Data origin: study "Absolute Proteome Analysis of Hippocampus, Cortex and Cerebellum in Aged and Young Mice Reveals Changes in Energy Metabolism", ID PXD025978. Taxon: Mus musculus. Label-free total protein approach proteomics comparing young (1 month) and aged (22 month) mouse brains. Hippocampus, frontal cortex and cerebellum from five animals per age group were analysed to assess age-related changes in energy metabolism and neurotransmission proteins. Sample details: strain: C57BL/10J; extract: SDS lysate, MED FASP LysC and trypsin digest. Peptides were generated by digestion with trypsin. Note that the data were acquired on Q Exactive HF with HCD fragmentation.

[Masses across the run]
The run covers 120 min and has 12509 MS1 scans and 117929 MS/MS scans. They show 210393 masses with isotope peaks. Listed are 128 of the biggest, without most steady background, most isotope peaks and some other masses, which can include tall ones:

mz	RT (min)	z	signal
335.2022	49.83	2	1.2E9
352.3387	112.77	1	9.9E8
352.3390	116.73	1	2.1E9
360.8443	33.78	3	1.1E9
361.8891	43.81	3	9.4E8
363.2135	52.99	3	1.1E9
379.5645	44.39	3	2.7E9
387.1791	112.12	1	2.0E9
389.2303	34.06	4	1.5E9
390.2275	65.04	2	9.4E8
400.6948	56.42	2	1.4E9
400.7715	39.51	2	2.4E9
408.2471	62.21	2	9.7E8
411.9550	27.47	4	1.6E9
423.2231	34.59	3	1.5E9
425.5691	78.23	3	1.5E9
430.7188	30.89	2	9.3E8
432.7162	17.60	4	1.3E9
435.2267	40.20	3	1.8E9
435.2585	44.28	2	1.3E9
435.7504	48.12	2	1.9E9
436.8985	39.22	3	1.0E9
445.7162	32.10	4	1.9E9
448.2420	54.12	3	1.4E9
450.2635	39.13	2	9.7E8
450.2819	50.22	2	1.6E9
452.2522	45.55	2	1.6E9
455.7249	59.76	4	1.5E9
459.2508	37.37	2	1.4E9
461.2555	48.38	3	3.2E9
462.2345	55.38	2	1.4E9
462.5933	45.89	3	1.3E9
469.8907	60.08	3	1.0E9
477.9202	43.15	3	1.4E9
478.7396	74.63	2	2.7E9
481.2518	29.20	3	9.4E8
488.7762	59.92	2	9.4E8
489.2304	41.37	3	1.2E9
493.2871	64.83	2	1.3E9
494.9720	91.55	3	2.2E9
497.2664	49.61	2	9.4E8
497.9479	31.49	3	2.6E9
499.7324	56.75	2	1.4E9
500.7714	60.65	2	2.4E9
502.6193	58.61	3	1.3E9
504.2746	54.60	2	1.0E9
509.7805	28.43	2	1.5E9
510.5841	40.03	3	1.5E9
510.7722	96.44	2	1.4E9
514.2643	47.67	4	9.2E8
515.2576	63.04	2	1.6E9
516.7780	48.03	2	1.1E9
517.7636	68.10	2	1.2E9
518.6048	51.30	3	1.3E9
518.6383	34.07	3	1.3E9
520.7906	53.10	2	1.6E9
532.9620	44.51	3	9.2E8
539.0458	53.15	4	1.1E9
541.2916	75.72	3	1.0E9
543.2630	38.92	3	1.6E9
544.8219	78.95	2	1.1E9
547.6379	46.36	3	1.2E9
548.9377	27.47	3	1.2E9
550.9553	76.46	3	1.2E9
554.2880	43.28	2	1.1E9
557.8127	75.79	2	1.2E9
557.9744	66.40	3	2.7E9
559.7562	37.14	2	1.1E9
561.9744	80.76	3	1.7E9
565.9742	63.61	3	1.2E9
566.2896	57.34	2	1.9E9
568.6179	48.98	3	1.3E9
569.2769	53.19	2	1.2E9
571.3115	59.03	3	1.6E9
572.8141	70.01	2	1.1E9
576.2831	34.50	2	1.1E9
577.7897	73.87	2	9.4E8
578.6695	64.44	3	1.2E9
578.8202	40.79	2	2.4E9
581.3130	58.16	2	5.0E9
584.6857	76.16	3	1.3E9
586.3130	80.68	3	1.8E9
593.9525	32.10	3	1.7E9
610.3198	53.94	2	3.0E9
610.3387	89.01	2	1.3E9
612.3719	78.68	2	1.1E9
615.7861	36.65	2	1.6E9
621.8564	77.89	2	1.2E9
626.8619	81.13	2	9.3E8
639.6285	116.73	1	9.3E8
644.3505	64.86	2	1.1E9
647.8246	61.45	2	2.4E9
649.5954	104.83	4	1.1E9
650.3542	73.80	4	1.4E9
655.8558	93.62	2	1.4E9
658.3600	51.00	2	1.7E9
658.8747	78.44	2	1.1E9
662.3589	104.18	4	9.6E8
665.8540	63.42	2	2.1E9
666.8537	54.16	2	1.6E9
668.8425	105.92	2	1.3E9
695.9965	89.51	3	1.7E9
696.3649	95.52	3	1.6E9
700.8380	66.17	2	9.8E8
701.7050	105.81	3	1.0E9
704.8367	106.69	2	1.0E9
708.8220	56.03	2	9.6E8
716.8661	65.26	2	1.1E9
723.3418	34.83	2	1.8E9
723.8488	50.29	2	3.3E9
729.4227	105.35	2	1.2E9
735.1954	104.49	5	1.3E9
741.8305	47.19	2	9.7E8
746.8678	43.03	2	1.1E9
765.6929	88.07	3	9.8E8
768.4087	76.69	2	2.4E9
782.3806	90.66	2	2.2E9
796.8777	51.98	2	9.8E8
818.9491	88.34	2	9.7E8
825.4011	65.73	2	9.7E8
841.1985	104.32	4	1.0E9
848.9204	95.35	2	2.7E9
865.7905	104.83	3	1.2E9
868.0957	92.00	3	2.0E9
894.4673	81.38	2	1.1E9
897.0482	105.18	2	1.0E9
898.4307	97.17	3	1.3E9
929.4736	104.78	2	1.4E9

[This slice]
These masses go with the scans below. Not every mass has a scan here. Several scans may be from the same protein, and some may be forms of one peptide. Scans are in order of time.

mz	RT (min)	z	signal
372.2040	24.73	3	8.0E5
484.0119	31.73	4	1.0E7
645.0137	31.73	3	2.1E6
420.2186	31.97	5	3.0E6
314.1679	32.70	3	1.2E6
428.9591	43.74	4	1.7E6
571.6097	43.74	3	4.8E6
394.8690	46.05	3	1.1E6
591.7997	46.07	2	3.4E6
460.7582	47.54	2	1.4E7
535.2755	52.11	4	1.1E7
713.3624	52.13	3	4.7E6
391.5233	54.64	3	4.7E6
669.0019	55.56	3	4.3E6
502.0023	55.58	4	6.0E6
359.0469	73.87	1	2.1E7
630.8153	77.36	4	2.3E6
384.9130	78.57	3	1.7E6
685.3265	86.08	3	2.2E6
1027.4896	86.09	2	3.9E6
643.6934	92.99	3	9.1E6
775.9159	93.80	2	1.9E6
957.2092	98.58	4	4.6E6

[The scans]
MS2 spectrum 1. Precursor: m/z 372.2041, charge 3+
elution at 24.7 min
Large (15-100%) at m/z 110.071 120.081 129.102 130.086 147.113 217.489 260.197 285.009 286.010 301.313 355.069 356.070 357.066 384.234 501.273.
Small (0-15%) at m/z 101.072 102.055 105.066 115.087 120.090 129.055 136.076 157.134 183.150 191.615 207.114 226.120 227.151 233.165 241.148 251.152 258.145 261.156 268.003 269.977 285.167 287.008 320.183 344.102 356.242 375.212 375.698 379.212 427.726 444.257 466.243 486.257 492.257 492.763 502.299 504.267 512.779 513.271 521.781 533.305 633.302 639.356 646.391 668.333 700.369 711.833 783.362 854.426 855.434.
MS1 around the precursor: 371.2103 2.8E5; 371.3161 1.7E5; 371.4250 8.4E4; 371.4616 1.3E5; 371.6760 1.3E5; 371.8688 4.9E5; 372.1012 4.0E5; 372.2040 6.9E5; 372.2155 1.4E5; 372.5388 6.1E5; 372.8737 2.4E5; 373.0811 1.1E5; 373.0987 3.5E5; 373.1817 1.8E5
Peptide candidates:
* IFSQHLQNK - firm
Source protein: Presequence protease, mitochondrial (Pitrm1, Q8K411)
Fragment annotation:
* 120.081 = imm F
* 129.102 = y1-H2O
* 147.113 = y1
* 110.071 = imm H
* 130.086 = y1-NH3
* 639.356 = y5
* 261.156 = b2
* 427.726 = b7^2
* 320.183 = y5^2
* 233.165 = a2
* 502.299 = y4
* 101.072 = imm Q
* 492.257 = y8-H2O^2
* 466.243 = int. SQHL
* 375.698 = y6-NH3^2

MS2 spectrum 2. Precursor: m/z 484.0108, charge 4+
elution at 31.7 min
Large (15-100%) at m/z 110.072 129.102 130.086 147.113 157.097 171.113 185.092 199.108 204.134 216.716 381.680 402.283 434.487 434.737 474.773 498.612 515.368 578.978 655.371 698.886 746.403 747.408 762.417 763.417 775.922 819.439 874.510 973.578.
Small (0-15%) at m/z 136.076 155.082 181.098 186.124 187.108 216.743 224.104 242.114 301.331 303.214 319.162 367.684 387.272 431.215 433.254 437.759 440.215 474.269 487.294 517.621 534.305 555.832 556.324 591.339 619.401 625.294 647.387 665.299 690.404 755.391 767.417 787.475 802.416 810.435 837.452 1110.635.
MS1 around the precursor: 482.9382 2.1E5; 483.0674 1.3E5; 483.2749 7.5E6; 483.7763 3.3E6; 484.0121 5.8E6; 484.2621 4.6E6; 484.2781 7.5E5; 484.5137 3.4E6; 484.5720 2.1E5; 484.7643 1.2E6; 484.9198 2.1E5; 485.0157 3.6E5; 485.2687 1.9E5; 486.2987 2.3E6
Peptide candidates:
* PTPSGPSGAAHVSGSQIVRK - firm
Source protein: Presequence protease, mitochondrial (Pitrm1, Q8K411)
Fragment annotation:
* 171.113 = a2
* 819.439 = y17^2
* 199.108 = b2
* 874.510 = y8
* 129.102 = y1-H2O
* 775.922 = y16^2
* 578.978 = y18^3
* 157.097 = int. PS-CO
* 110.072 = imm H
* 698.886 = y14^2
* 747.408 = y15^2
* 402.283 = y3
* 185.092 = int. PS
* 498.612 = y15^3
* 147.113 = y1
* 434.487 = y18^4
* 973.578 = y9
* 655.371 = y13^2
* 130.086 = y1-NH3
* 515.368 = y4
* 434.737 = y18^4 iso1
* 242.114 = int. PSG
* 787.475 = y7
* 810.435 = y17-H2O^2
* 224.104 = int. PSG-H2O
* 487.294 = y9^2
* 517.621 = y16^3
* 181.098 = b2-H2O
* 591.339 = y11^2
* 767.417 = y16-NH3^2
* 1110.635 = y10
* 155.082 = int. GP
* 440.215 = b5
* 437.759 = y8^2
* 303.214 = y2
* 187.108 = int. VS

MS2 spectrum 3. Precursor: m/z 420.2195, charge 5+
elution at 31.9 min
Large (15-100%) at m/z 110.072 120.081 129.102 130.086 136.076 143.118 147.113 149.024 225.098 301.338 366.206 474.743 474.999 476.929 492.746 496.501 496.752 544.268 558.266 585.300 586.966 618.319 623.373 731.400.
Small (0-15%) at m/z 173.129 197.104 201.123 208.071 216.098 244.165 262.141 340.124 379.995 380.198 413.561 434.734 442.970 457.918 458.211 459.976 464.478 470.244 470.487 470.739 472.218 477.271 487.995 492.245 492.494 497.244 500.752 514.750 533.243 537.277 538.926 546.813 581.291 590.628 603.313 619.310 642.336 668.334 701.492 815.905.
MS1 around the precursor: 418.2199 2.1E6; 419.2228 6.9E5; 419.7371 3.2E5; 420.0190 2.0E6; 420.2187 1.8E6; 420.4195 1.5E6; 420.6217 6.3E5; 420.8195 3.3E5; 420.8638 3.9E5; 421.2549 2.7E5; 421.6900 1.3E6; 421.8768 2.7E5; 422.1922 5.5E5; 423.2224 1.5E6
Peptide candidates:
* LSHDNTGARYLHLAREDK at M+1 - firm
Source protein: Presequence protease, mitochondrial (Pitrm1, Q8K411)
Fragment annotation:
* 110.072 = imm H
* 618.319 = y5
* 136.076 = imm Y
* 129.102 = y1-H2O
* 476.929 = y12^3
* 586.966 = y15^3
* 147.113 = y1
* 130.086 = y1-NH3
* 731.400 = y6
* 366.206 = y6^2
* 558.266 = b10^2
* 173.129 = a2
* 379.995 = y16^5
* 642.336 = y10-NH3^2
* 380.198 = y16^5 iso1
* 262.141 = y2
* 434.734 = y7^2
* 340.124 = int. SHD
* 457.918 = y11^3
* 201.123 = b2

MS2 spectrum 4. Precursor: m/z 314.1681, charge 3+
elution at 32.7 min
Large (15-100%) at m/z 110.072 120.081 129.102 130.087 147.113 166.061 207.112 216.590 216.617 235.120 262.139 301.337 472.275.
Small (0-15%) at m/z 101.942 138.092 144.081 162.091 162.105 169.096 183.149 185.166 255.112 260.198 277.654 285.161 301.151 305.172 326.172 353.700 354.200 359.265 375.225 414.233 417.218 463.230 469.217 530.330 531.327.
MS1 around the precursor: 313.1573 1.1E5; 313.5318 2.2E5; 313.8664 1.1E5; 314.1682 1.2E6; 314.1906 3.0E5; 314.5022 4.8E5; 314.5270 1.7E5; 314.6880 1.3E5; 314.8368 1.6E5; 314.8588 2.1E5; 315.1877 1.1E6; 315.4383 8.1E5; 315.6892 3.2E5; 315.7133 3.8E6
Peptide candidates:
* SFPHPIDK - firm
Source protein: Son of sevenless homolog 1 (Sos1, Q62245)
Fragment annotation:
* 207.112 = a2
* 235.120 = int. PH
* 472.275 = y4
* 147.113 = y1
* 120.081 = imm F
* 129.102 = y1-H2O
* 110.072 = imm H
* 262.139 = y2
* 130.087 = y1-NH3
* 326.172 = int. PID
* 305.172 = y5^2
* 463.230 = int. HPID
* 375.225 = y3
* 353.700 = y6^2
* 469.217 = b4

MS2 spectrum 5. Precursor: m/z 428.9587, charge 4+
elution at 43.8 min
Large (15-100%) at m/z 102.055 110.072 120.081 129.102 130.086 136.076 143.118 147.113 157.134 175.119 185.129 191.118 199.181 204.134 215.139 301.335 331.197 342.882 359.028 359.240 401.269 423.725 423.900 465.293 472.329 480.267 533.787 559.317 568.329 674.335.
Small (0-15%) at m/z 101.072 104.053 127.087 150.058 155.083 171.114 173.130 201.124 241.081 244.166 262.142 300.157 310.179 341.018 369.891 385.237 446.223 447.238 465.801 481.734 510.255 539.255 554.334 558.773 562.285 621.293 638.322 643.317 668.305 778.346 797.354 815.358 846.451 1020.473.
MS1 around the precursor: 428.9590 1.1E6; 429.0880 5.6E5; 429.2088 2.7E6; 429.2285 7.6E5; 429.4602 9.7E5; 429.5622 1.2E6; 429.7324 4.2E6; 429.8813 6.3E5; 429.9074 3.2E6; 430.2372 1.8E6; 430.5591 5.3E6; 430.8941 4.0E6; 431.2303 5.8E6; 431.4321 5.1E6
Peptide candidates:
* ILEEAHELSEDHYK - good
Source protein: Son of sevenless homolog 1 (Sos1, Q62245)
Fragment annotation:
* 110.072 = imm H
* 129.102 = y1-H2O
* 147.113 = y1
* 102.055 = imm E
* 130.086 = y1-NH3
* 136.076 = imm Y
* 199.181 = a2
* 446.223 = y7^2
* 778.346 = y6
* 447.238 = y3
* 310.179 = y2
* 1020.473 = y8

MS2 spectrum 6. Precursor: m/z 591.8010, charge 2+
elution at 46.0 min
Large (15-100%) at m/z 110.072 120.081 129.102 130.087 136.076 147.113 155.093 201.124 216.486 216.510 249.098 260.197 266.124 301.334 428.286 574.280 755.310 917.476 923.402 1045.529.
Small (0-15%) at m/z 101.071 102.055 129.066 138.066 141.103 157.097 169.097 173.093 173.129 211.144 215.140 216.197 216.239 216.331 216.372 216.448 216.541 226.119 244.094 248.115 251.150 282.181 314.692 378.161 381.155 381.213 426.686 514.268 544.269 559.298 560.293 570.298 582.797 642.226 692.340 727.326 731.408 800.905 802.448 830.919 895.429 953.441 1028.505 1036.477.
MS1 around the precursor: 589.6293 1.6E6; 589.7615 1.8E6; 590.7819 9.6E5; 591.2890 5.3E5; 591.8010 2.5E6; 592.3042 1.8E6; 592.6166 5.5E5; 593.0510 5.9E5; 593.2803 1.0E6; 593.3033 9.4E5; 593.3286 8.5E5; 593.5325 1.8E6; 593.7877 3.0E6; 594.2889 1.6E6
Peptide candidates:
* HQDASCLPALK - firm
Source protein: Presequence protease, mitochondrial (Pitrm1, Q8K411)
Fragment annotation:
* 110.072 = imm H
* 147.113 = y1
* 129.102 = y1-H2O
* 428.286 = y4
* 755.310 = b7
* 130.087 = y1-NH3
* 917.476 = y9
* 266.124 = b2
* 923.402 = b9
* 260.197 = y2
* 249.098 = b2-NH3
* 1045.529 = y10
* 642.226 = b6
* 169.097 = int. PA
* 802.448 = y8
* 731.408 = y7
* 101.071 = imm Q
* 378.161 = b7^2
* 426.686 = b8^2
* 248.115 = b2-H2O
* 282.181 = int. LPA
* 211.144 = int. LP
* 381.155 = b3
* 514.268 = y10-H2O^2
* 141.103 = int. PA-CO
* 582.797 = prec-H2O^2
* 1028.505 = y10-NH3
* 244.094 = int. QD
* 1036.477 = b10

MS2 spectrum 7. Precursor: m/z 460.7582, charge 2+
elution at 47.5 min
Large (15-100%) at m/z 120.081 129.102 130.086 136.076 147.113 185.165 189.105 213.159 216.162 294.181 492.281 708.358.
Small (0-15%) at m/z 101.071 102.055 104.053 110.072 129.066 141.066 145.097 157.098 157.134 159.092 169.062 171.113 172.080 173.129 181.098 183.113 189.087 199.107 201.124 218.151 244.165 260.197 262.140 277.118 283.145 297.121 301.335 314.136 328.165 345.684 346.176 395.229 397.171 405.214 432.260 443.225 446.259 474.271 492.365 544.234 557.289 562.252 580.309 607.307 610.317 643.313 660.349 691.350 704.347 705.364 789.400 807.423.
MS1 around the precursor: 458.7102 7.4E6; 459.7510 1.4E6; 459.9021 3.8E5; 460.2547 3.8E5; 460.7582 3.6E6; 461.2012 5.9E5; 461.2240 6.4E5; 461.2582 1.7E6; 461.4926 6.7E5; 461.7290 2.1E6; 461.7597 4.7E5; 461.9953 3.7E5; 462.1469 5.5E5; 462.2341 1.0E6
Peptide candidates:
* LVTDPTFK - firm
Source protein: Presequence protease, mitochondrial (Pitrm1, Q8K411)
Fragment annotation:
* 185.165 = a2
* 492.281 = y4
* 708.358 = y6
* 129.102 = y1-H2O
* 147.113 = y1
* 120.081 = imm F
* 213.159 = b2
* 294.181 = y2
* 130.086 = y1-NH3
* 807.423 = y7
* 474.271 = y4-H2O
* 199.107 = int. PT
* 173.129 = int. VT-CO
* 395.229 = y3
* 607.307 = y5
* 201.124 = int. VT
* 181.098 = int. PT-H2O
* 328.165 = int. PTF-H2O
* 346.176 = int. PTF
* 171.113 = int. PT-CO
* 183.113 = int. VT-H2O
* 314.136 = int. TDP

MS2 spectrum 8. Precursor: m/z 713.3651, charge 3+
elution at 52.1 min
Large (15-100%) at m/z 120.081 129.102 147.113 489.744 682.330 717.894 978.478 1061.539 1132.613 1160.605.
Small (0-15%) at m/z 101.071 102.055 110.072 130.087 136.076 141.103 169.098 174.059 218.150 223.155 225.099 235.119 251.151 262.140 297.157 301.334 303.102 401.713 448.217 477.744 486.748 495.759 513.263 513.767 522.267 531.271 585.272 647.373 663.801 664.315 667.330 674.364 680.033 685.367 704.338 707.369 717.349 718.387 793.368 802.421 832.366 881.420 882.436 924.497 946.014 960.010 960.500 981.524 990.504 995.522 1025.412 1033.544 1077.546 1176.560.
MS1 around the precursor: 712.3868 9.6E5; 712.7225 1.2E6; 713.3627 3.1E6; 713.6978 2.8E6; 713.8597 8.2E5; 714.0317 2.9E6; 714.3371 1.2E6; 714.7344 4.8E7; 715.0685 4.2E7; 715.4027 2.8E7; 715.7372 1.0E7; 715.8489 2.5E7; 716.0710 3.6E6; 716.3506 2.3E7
Peptide candidates:
* FQRLEQSTAVPAQPHWDK - firm
Source protein: Presequence protease, mitochondrial (Pitrm1, Q8K411)
Fragment annotation:
* 978.478 = y8
* 682.330 = y5
* 489.744 = y8^2
* 1061.539 = b9
* 1160.605 = b10
* 147.113 = y1
* 1132.613 = a10
* 129.102 = y1-H2O
* 120.081 = imm F
* 297.157 = int. PAQ
* 486.748 = b8-H2O^2
* 101.071 = imm Q
* 802.421 = b6
* 531.271 = b9^2
* 1033.544 = a9
* 110.072 = imm H
* 522.267 = b9-H2O^2
* 717.349 = int. PAQPHW
* 664.315 = y5-H2O
* 881.420 = y7
* 585.272 = y4
* 130.087 = y1-NH3
* 448.217 = y3
* 401.713 = b6^2
* 235.119 = int. PH
* 674.364 = b5
* 169.098 = int. PA
* 990.504 = b8
* 102.055 = imm E
* 262.140 = y2
* 793.368 = y6-NH3
* 1077.546 = y9
* 495.759 = b8^2
* 707.369 = prec-H2O^3
* 141.103 = int. PA-CO

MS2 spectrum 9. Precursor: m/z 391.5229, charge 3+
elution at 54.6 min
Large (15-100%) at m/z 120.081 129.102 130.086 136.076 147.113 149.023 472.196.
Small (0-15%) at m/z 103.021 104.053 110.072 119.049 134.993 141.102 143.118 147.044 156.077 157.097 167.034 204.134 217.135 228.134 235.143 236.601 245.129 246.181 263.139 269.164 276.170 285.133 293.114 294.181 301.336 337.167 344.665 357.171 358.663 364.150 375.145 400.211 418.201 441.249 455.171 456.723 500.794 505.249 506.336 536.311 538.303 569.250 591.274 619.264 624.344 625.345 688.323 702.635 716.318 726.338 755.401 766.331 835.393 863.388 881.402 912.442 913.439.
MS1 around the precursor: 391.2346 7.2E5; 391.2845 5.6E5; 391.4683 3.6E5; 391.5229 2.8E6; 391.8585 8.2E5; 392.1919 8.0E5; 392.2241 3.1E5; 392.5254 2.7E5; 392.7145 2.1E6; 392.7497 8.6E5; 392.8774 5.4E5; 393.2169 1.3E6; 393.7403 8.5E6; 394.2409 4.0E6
Peptide candidates:
* YPCRDPFFK - firm
Source protein: Presequence protease, mitochondrial (Pitrm1, Q8K411)
Fragment annotation:
* 136.076 = imm Y
* 120.081 = imm F
* 129.102 = y1-H2O
* 472.196 = int. PCRD
* 147.113 = y1
* 130.086 = y1-NH3
* 538.303 = y4
* 294.181 = y2
* 716.318 = int. PCRDPF
* 505.249 = y8^2
* 245.129 = int. PF
* 337.167 = y8^3
* 217.135 = int. PF-CO
* 456.723 = y7^2
* 375.145 = int. CRD
* 441.249 = y3
* 357.171 = int. PCR
* 276.170 = y2-H2O
* 569.250 = int. PCRDP
* 913.439 = y7 iso1
* 912.442 = y7

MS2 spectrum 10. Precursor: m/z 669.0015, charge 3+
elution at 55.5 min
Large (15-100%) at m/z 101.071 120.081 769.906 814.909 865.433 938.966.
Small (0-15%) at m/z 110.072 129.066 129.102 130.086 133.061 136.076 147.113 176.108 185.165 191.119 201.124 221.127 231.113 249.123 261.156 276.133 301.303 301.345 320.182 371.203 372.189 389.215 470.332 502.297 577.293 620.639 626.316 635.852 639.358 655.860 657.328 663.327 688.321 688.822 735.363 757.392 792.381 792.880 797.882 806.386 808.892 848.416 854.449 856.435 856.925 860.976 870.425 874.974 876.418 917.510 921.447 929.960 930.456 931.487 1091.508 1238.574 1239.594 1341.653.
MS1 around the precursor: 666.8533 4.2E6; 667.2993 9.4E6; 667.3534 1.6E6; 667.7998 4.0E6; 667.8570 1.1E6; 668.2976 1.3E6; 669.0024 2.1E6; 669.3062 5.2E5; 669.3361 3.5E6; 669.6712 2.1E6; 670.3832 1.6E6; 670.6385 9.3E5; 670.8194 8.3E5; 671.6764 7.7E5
Relative to scan 1, this peptide measures about 890.39 Da heavier. Recurring here: scan 1's y1, y4, y5 and y5^2.
Peptide candidates:
* GAFTDNERIFSQHLQNK - firm
Source protein: Presequence protease, mitochondrial (Pitrm1, Q8K411)
Fragment annotation:
* 120.081 = imm F
* 865.433 = y14^2
* 101.071 = a2
* 814.909 = y13^2
* 938.966 = y15^2
* 147.113 = y1
* 110.072 = imm H
* 129.066 = b2
* 129.102 = y1-H2O
* 626.316 = y15^3
* 757.392 = y12^2
* 856.925 = y14-NH3^2
* 502.297 = y4
* 930.456 = y15-NH3^2
* 130.086 = y1-NH3
* 372.189 = y3-NH3
* 261.156 = y2
* 639.358 = y5
* 221.127 = int. FT-CO
* 856.435 = y14-H2O^2
* 389.215 = y3
* 371.203 = y3-H2O
* 276.133 = b3
* 854.449 = y7
* 231.113 = int. FT-H2O
* 806.386 = y13-NH3^2
* 249.123 = int. FT
* 635.852 = y10^2
* 663.327 = prec-NH3^3
* 1238.574 = b11
* 577.293 = y14^3
* 808.892 = b14^2
* 320.182 = y5^2

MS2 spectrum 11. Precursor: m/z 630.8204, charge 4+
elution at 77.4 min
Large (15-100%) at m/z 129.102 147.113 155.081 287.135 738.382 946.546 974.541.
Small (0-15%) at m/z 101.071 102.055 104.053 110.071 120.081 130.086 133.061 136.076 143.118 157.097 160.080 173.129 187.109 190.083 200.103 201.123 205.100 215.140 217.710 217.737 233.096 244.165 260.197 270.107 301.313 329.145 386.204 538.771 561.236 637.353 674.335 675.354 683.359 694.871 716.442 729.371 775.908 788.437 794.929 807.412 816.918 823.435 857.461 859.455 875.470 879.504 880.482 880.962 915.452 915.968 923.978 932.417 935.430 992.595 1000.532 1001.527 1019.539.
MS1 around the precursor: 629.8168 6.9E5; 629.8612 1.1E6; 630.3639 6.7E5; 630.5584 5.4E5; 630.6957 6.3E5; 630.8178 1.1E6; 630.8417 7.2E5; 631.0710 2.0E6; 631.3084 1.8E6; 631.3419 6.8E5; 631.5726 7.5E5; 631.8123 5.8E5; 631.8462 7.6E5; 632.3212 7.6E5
Peptide candidates:
* MTAQELSNGISDSGHLYAALRASK - firm
Source protein: Presequence protease, mitochondrial (Pitrm1, Q8K411)
Fragment annotation:
* 738.382 = y14^2
* 129.102 = y1-H2O
* 147.113 = y1
* 637.353 = y12^2
* 136.076 = imm Y
* 823.435 = y16^2
* 879.504 = y8
* 130.086 = y1-NH3
* 205.100 = a2
* 233.096 = b2
* 923.978 = y18^2
* 694.871 = y13^2
* 104.053 = imm M
* 110.071 = imm H
* 729.371 = y14-H2O^2
* 716.442 = y7
* 102.055 = imm E
* 992.595 = y9
* 561.236 = b5
* 101.071 = imm Q
* 915.452 = y18-NH3^2
* 794.929 = y15^2
* 329.145 = int. AQE
* 932.417 = b9

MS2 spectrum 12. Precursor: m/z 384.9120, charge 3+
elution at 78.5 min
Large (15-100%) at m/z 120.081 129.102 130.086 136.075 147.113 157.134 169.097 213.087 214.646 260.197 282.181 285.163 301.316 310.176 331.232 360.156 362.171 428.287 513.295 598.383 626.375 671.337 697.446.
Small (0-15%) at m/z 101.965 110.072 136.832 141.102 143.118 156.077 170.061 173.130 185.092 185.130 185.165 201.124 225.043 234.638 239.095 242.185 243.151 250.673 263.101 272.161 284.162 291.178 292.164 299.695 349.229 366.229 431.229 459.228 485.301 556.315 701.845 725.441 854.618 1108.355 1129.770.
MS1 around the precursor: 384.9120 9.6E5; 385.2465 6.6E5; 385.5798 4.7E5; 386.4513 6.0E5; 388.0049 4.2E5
Peptide candidates:
* WRGLLVPALK - good
Source protein: Son of sevenless homolog 1 (Sos1, Q62245)
Fragment annotation:
* 626.375 = b5
* 428.287 = y4
* 147.113 = y1
* 129.102 = y1-H2O
* 214.646 = y4^2
* 598.383 = a5
* 260.197 = y2
* 130.086 = y1-NH3
* 513.295 = b4
* 282.181 = int. PAL
* 331.232 = y3
* 697.446 = a6
* 485.301 = a4
* 725.441 = b6
* 242.185 = y2-H2O

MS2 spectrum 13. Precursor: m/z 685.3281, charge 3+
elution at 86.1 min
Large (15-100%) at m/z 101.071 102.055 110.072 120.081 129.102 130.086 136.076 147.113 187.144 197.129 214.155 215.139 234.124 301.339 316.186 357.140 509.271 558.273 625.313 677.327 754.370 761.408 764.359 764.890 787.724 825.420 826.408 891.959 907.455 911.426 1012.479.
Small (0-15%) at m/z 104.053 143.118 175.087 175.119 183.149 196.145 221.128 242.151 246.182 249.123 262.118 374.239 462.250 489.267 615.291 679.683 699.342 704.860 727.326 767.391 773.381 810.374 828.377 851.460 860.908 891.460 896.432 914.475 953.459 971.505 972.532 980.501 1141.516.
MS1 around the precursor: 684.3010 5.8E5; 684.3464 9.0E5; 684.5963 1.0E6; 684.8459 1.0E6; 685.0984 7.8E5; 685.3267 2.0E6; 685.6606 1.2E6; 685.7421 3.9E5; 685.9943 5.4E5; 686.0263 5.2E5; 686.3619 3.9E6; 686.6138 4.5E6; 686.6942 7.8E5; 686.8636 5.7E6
Peptide candidates:
* TLTPSGDLQETFSGMDQVK - firm
Source protein: Presequence protease, mitochondrial (Pitrm1, Q8K411)
Fragment annotation:
* 120.081 = imm F
* 215.139 = b2
* 764.359 = y7
* 187.144 = a2
* 911.426 = y8
* 677.327 = y6
* 147.113 = y1
* 129.102 = y1-H2O
* 130.086 = y1-NH3
* 1012.479 = y9
* 357.140 = int. PSGD
* 214.155 = int. LQ-CO
* 102.055 = imm E
* 197.129 = b2-H2O
* 101.071 = imm Q
* 316.186 = b3
* 489.267 = y4
* 249.123 = int. TF
* 1141.516 = y10
* 374.239 = y3
* 767.391 = b8-H2O
* 104.053 = imm M
* 221.128 = int. TF-CO
* 242.151 = int. LQ
* 896.432 = b9-NH3
* 246.182 = y2

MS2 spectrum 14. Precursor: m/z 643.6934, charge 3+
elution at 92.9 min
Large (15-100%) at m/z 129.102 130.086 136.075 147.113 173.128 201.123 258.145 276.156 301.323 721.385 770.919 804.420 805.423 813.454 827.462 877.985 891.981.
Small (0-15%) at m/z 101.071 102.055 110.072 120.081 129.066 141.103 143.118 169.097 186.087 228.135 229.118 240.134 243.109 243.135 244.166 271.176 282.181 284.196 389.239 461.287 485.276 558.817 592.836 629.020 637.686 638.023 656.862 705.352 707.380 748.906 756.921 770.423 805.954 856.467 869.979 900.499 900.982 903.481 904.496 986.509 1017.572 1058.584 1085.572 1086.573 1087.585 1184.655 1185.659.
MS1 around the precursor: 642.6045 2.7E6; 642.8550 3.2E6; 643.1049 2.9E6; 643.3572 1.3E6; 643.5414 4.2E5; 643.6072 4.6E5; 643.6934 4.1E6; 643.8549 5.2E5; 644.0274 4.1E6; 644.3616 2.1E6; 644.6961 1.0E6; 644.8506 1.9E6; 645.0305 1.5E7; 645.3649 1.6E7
Peptide candidates:
* TVRELVDRTIEEVIEK - firm
Source protein: Presequence protease, mitochondrial (Pitrm1, Q8K411)
Fragment annotation:
* 770.919 = b13^2
* 721.385 = b12^2
* 827.462 = b14^2
* 891.981 = b15^2
* 147.113 = y1
* 129.102 = y1-H2O
* 258.145 = y2-H2O
* 130.086 = y1-NH3
* 276.156 = y2
* 173.128 = a2
* 201.123 = b2
* 102.055 = imm E
* 638.023 = prec-NH3^3
* 558.817 = y9^2
* 656.862 = b11^2
* 389.239 = y3
* 637.686 = prec-H2O^3
* 485.276 = b8^2
* 243.135 = int. EL
* 856.467 = y14-NH3^2
* 229.118 = int. EV
Probable second peptide in the scan: AGGLGGLGTRPAFEVPAIVVEDTRGK [z=4] - b2 129.066, b3 186.087, y6 705.352, y7 804.420, y11 1184.655

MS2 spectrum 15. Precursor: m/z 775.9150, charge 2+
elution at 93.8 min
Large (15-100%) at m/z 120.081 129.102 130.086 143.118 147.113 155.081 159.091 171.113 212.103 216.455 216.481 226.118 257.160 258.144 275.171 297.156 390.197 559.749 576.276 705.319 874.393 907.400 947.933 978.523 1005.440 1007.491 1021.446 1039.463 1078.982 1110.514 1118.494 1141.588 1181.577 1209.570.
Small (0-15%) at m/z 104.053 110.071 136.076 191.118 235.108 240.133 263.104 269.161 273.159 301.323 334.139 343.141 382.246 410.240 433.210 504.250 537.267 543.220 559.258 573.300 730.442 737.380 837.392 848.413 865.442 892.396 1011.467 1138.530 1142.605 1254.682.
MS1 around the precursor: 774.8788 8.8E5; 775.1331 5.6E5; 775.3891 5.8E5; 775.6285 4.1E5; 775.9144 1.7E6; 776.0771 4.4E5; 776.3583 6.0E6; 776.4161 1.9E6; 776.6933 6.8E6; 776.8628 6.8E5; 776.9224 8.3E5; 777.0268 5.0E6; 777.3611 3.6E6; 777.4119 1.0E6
Peptide candidates:
* PGAALYLQSIGEGFK - firm
Source protein: Son of sevenless homolog 1 (Sos1, Q62245)
Fragment annotation:
* 120.081 = imm F
* 258.144 = int. SIG
* 297.156 = b4
* 226.118 = b3
* 147.113 = y1
* 129.102 = y1-H2O
* 1141.588 = y10
* 978.523 = y9
* 155.081 = b2
* 130.086 = y1-NH3
* 737.380 = y7
* 537.267 = y5
* 334.139 = int. EGF
* 410.240 = b5
* 865.442 = y8
* 382.246 = a5
* 136.076 = imm Y
* 269.161 = a4
* 1254.682 = y11
* 240.133 = int. SIG-H2O
* 848.413 = y8-NH3
* 573.300 = b6

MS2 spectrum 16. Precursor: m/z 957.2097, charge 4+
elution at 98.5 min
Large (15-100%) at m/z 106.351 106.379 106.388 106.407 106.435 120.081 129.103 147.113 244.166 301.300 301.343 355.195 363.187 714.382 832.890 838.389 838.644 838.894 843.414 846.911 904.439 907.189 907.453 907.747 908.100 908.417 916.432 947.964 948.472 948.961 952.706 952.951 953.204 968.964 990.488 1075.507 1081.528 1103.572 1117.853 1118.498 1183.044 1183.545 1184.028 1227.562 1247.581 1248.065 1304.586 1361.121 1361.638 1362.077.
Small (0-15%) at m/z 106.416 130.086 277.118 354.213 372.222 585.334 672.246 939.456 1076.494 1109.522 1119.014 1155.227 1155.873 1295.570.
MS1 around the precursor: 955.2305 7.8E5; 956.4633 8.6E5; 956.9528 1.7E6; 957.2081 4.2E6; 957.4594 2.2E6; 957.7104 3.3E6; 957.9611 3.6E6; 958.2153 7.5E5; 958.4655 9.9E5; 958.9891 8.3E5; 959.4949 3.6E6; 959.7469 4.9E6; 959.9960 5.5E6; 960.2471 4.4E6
Peptide candidates:
* EEQMRLPSAEVYRFAEPDSEENILFEENVQPK at M+2 - good
Source protein: Son of sevenless homolog 1 (Sos1, Q62245)
Fragment annotation:
* 968.964 = b16^2
* 990.488 = y8
* 244.166 = y2
* 1103.572 = y9
* 1304.586 = b22^2
* 843.414 = y7
* 907.747 = b23^3
* 1183.545 = b20^2 iso1
* 120.081 = imm F
* 147.113 = y1
* 904.439 = b15^2
* 129.103 = y1-H2O
* 1118.498 = b28^3
* 1247.581 = b21^2
* 1183.044 = b20^2
* 714.382 = y6
* 355.195 = y3-NH3
* 1361.121 = b23^2
* 1109.522 = b19-H2O^2
* 354.213 = y3-H2O
* 372.222 = y3
* 672.246 = int. PDSEEN
* 585.334 = y5
* 277.118 = int. FE
* 1295.570 = b22-H2O^2
* 130.086 = y1-NH3

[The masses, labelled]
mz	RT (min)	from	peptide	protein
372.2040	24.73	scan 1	IFSQHLQNK	Pitrm1
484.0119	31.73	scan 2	PTPSGPSGAAHVSGSQIVRK	Pitrm1
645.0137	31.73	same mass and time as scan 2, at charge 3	PTPSGPSGAAHVSGSQIVRK	Pitrm1
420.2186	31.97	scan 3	LSHDNTGARYLHLAREDK at M+1	Pitrm1
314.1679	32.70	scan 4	SFPHPIDK	Sos1
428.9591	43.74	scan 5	ILEEAHELSEDHYK	Sos1
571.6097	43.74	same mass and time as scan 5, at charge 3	ILEEAHELSEDHYK	Sos1
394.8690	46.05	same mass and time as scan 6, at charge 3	HQDASCLPALK	Pitrm1
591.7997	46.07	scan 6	HQDASCLPALK	Pitrm1
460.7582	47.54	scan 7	LVTDPTFK	Pitrm1
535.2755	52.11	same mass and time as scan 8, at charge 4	FQRLEQSTAVPAQPHWDK	Pitrm1
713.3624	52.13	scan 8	FQRLEQSTAVPAQPHWDK	Pitrm1
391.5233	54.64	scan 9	YPCRDPFFK	Pitrm1
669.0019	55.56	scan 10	GAFTDNERIFSQHLQNK	Pitrm1
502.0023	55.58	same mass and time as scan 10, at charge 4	GAFTDNERIFSQHLQNK	Pitrm1
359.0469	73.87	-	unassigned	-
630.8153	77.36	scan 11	MTAQELSNGISDSGHLYAALRASK	Pitrm1
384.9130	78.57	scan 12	WRGLLVPALK	Sos1
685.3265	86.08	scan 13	TLTPSGDLQETFSGMDQVK	Pitrm1
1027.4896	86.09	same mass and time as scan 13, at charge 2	TLTPSGDLQETFSGMDQVK	Pitrm1
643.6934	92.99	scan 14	TVRELVDRTIEEVIEK	Pitrm1
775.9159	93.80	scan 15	PGAALYLQSIGEGFK	Sos1
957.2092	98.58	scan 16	EEQMRLPSAEVYRFAEPDSEENILFEENVQPK at M+2	Sos1

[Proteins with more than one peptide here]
- Scans 1, 2, 3, 6, 7, 8, 9, 10, 11, 13 and 14: 11 peptides of Presequence protease, mitochondrial (Pitrm1, Q8K411). These scans cover residues 67-84, 117-125, 208-224, 288-305, 403-418, 551-561, 705-747 and 821-848 of its 1036 residues.
- Scans 4, 5, 12, 15 and 16: 5 peptides of Son of sevenless homolog 1 (Sos1, Q62245). These scans cover residues 19-28, 77-84, 318-332, 564-595 and 900-913 of its 1319 residues.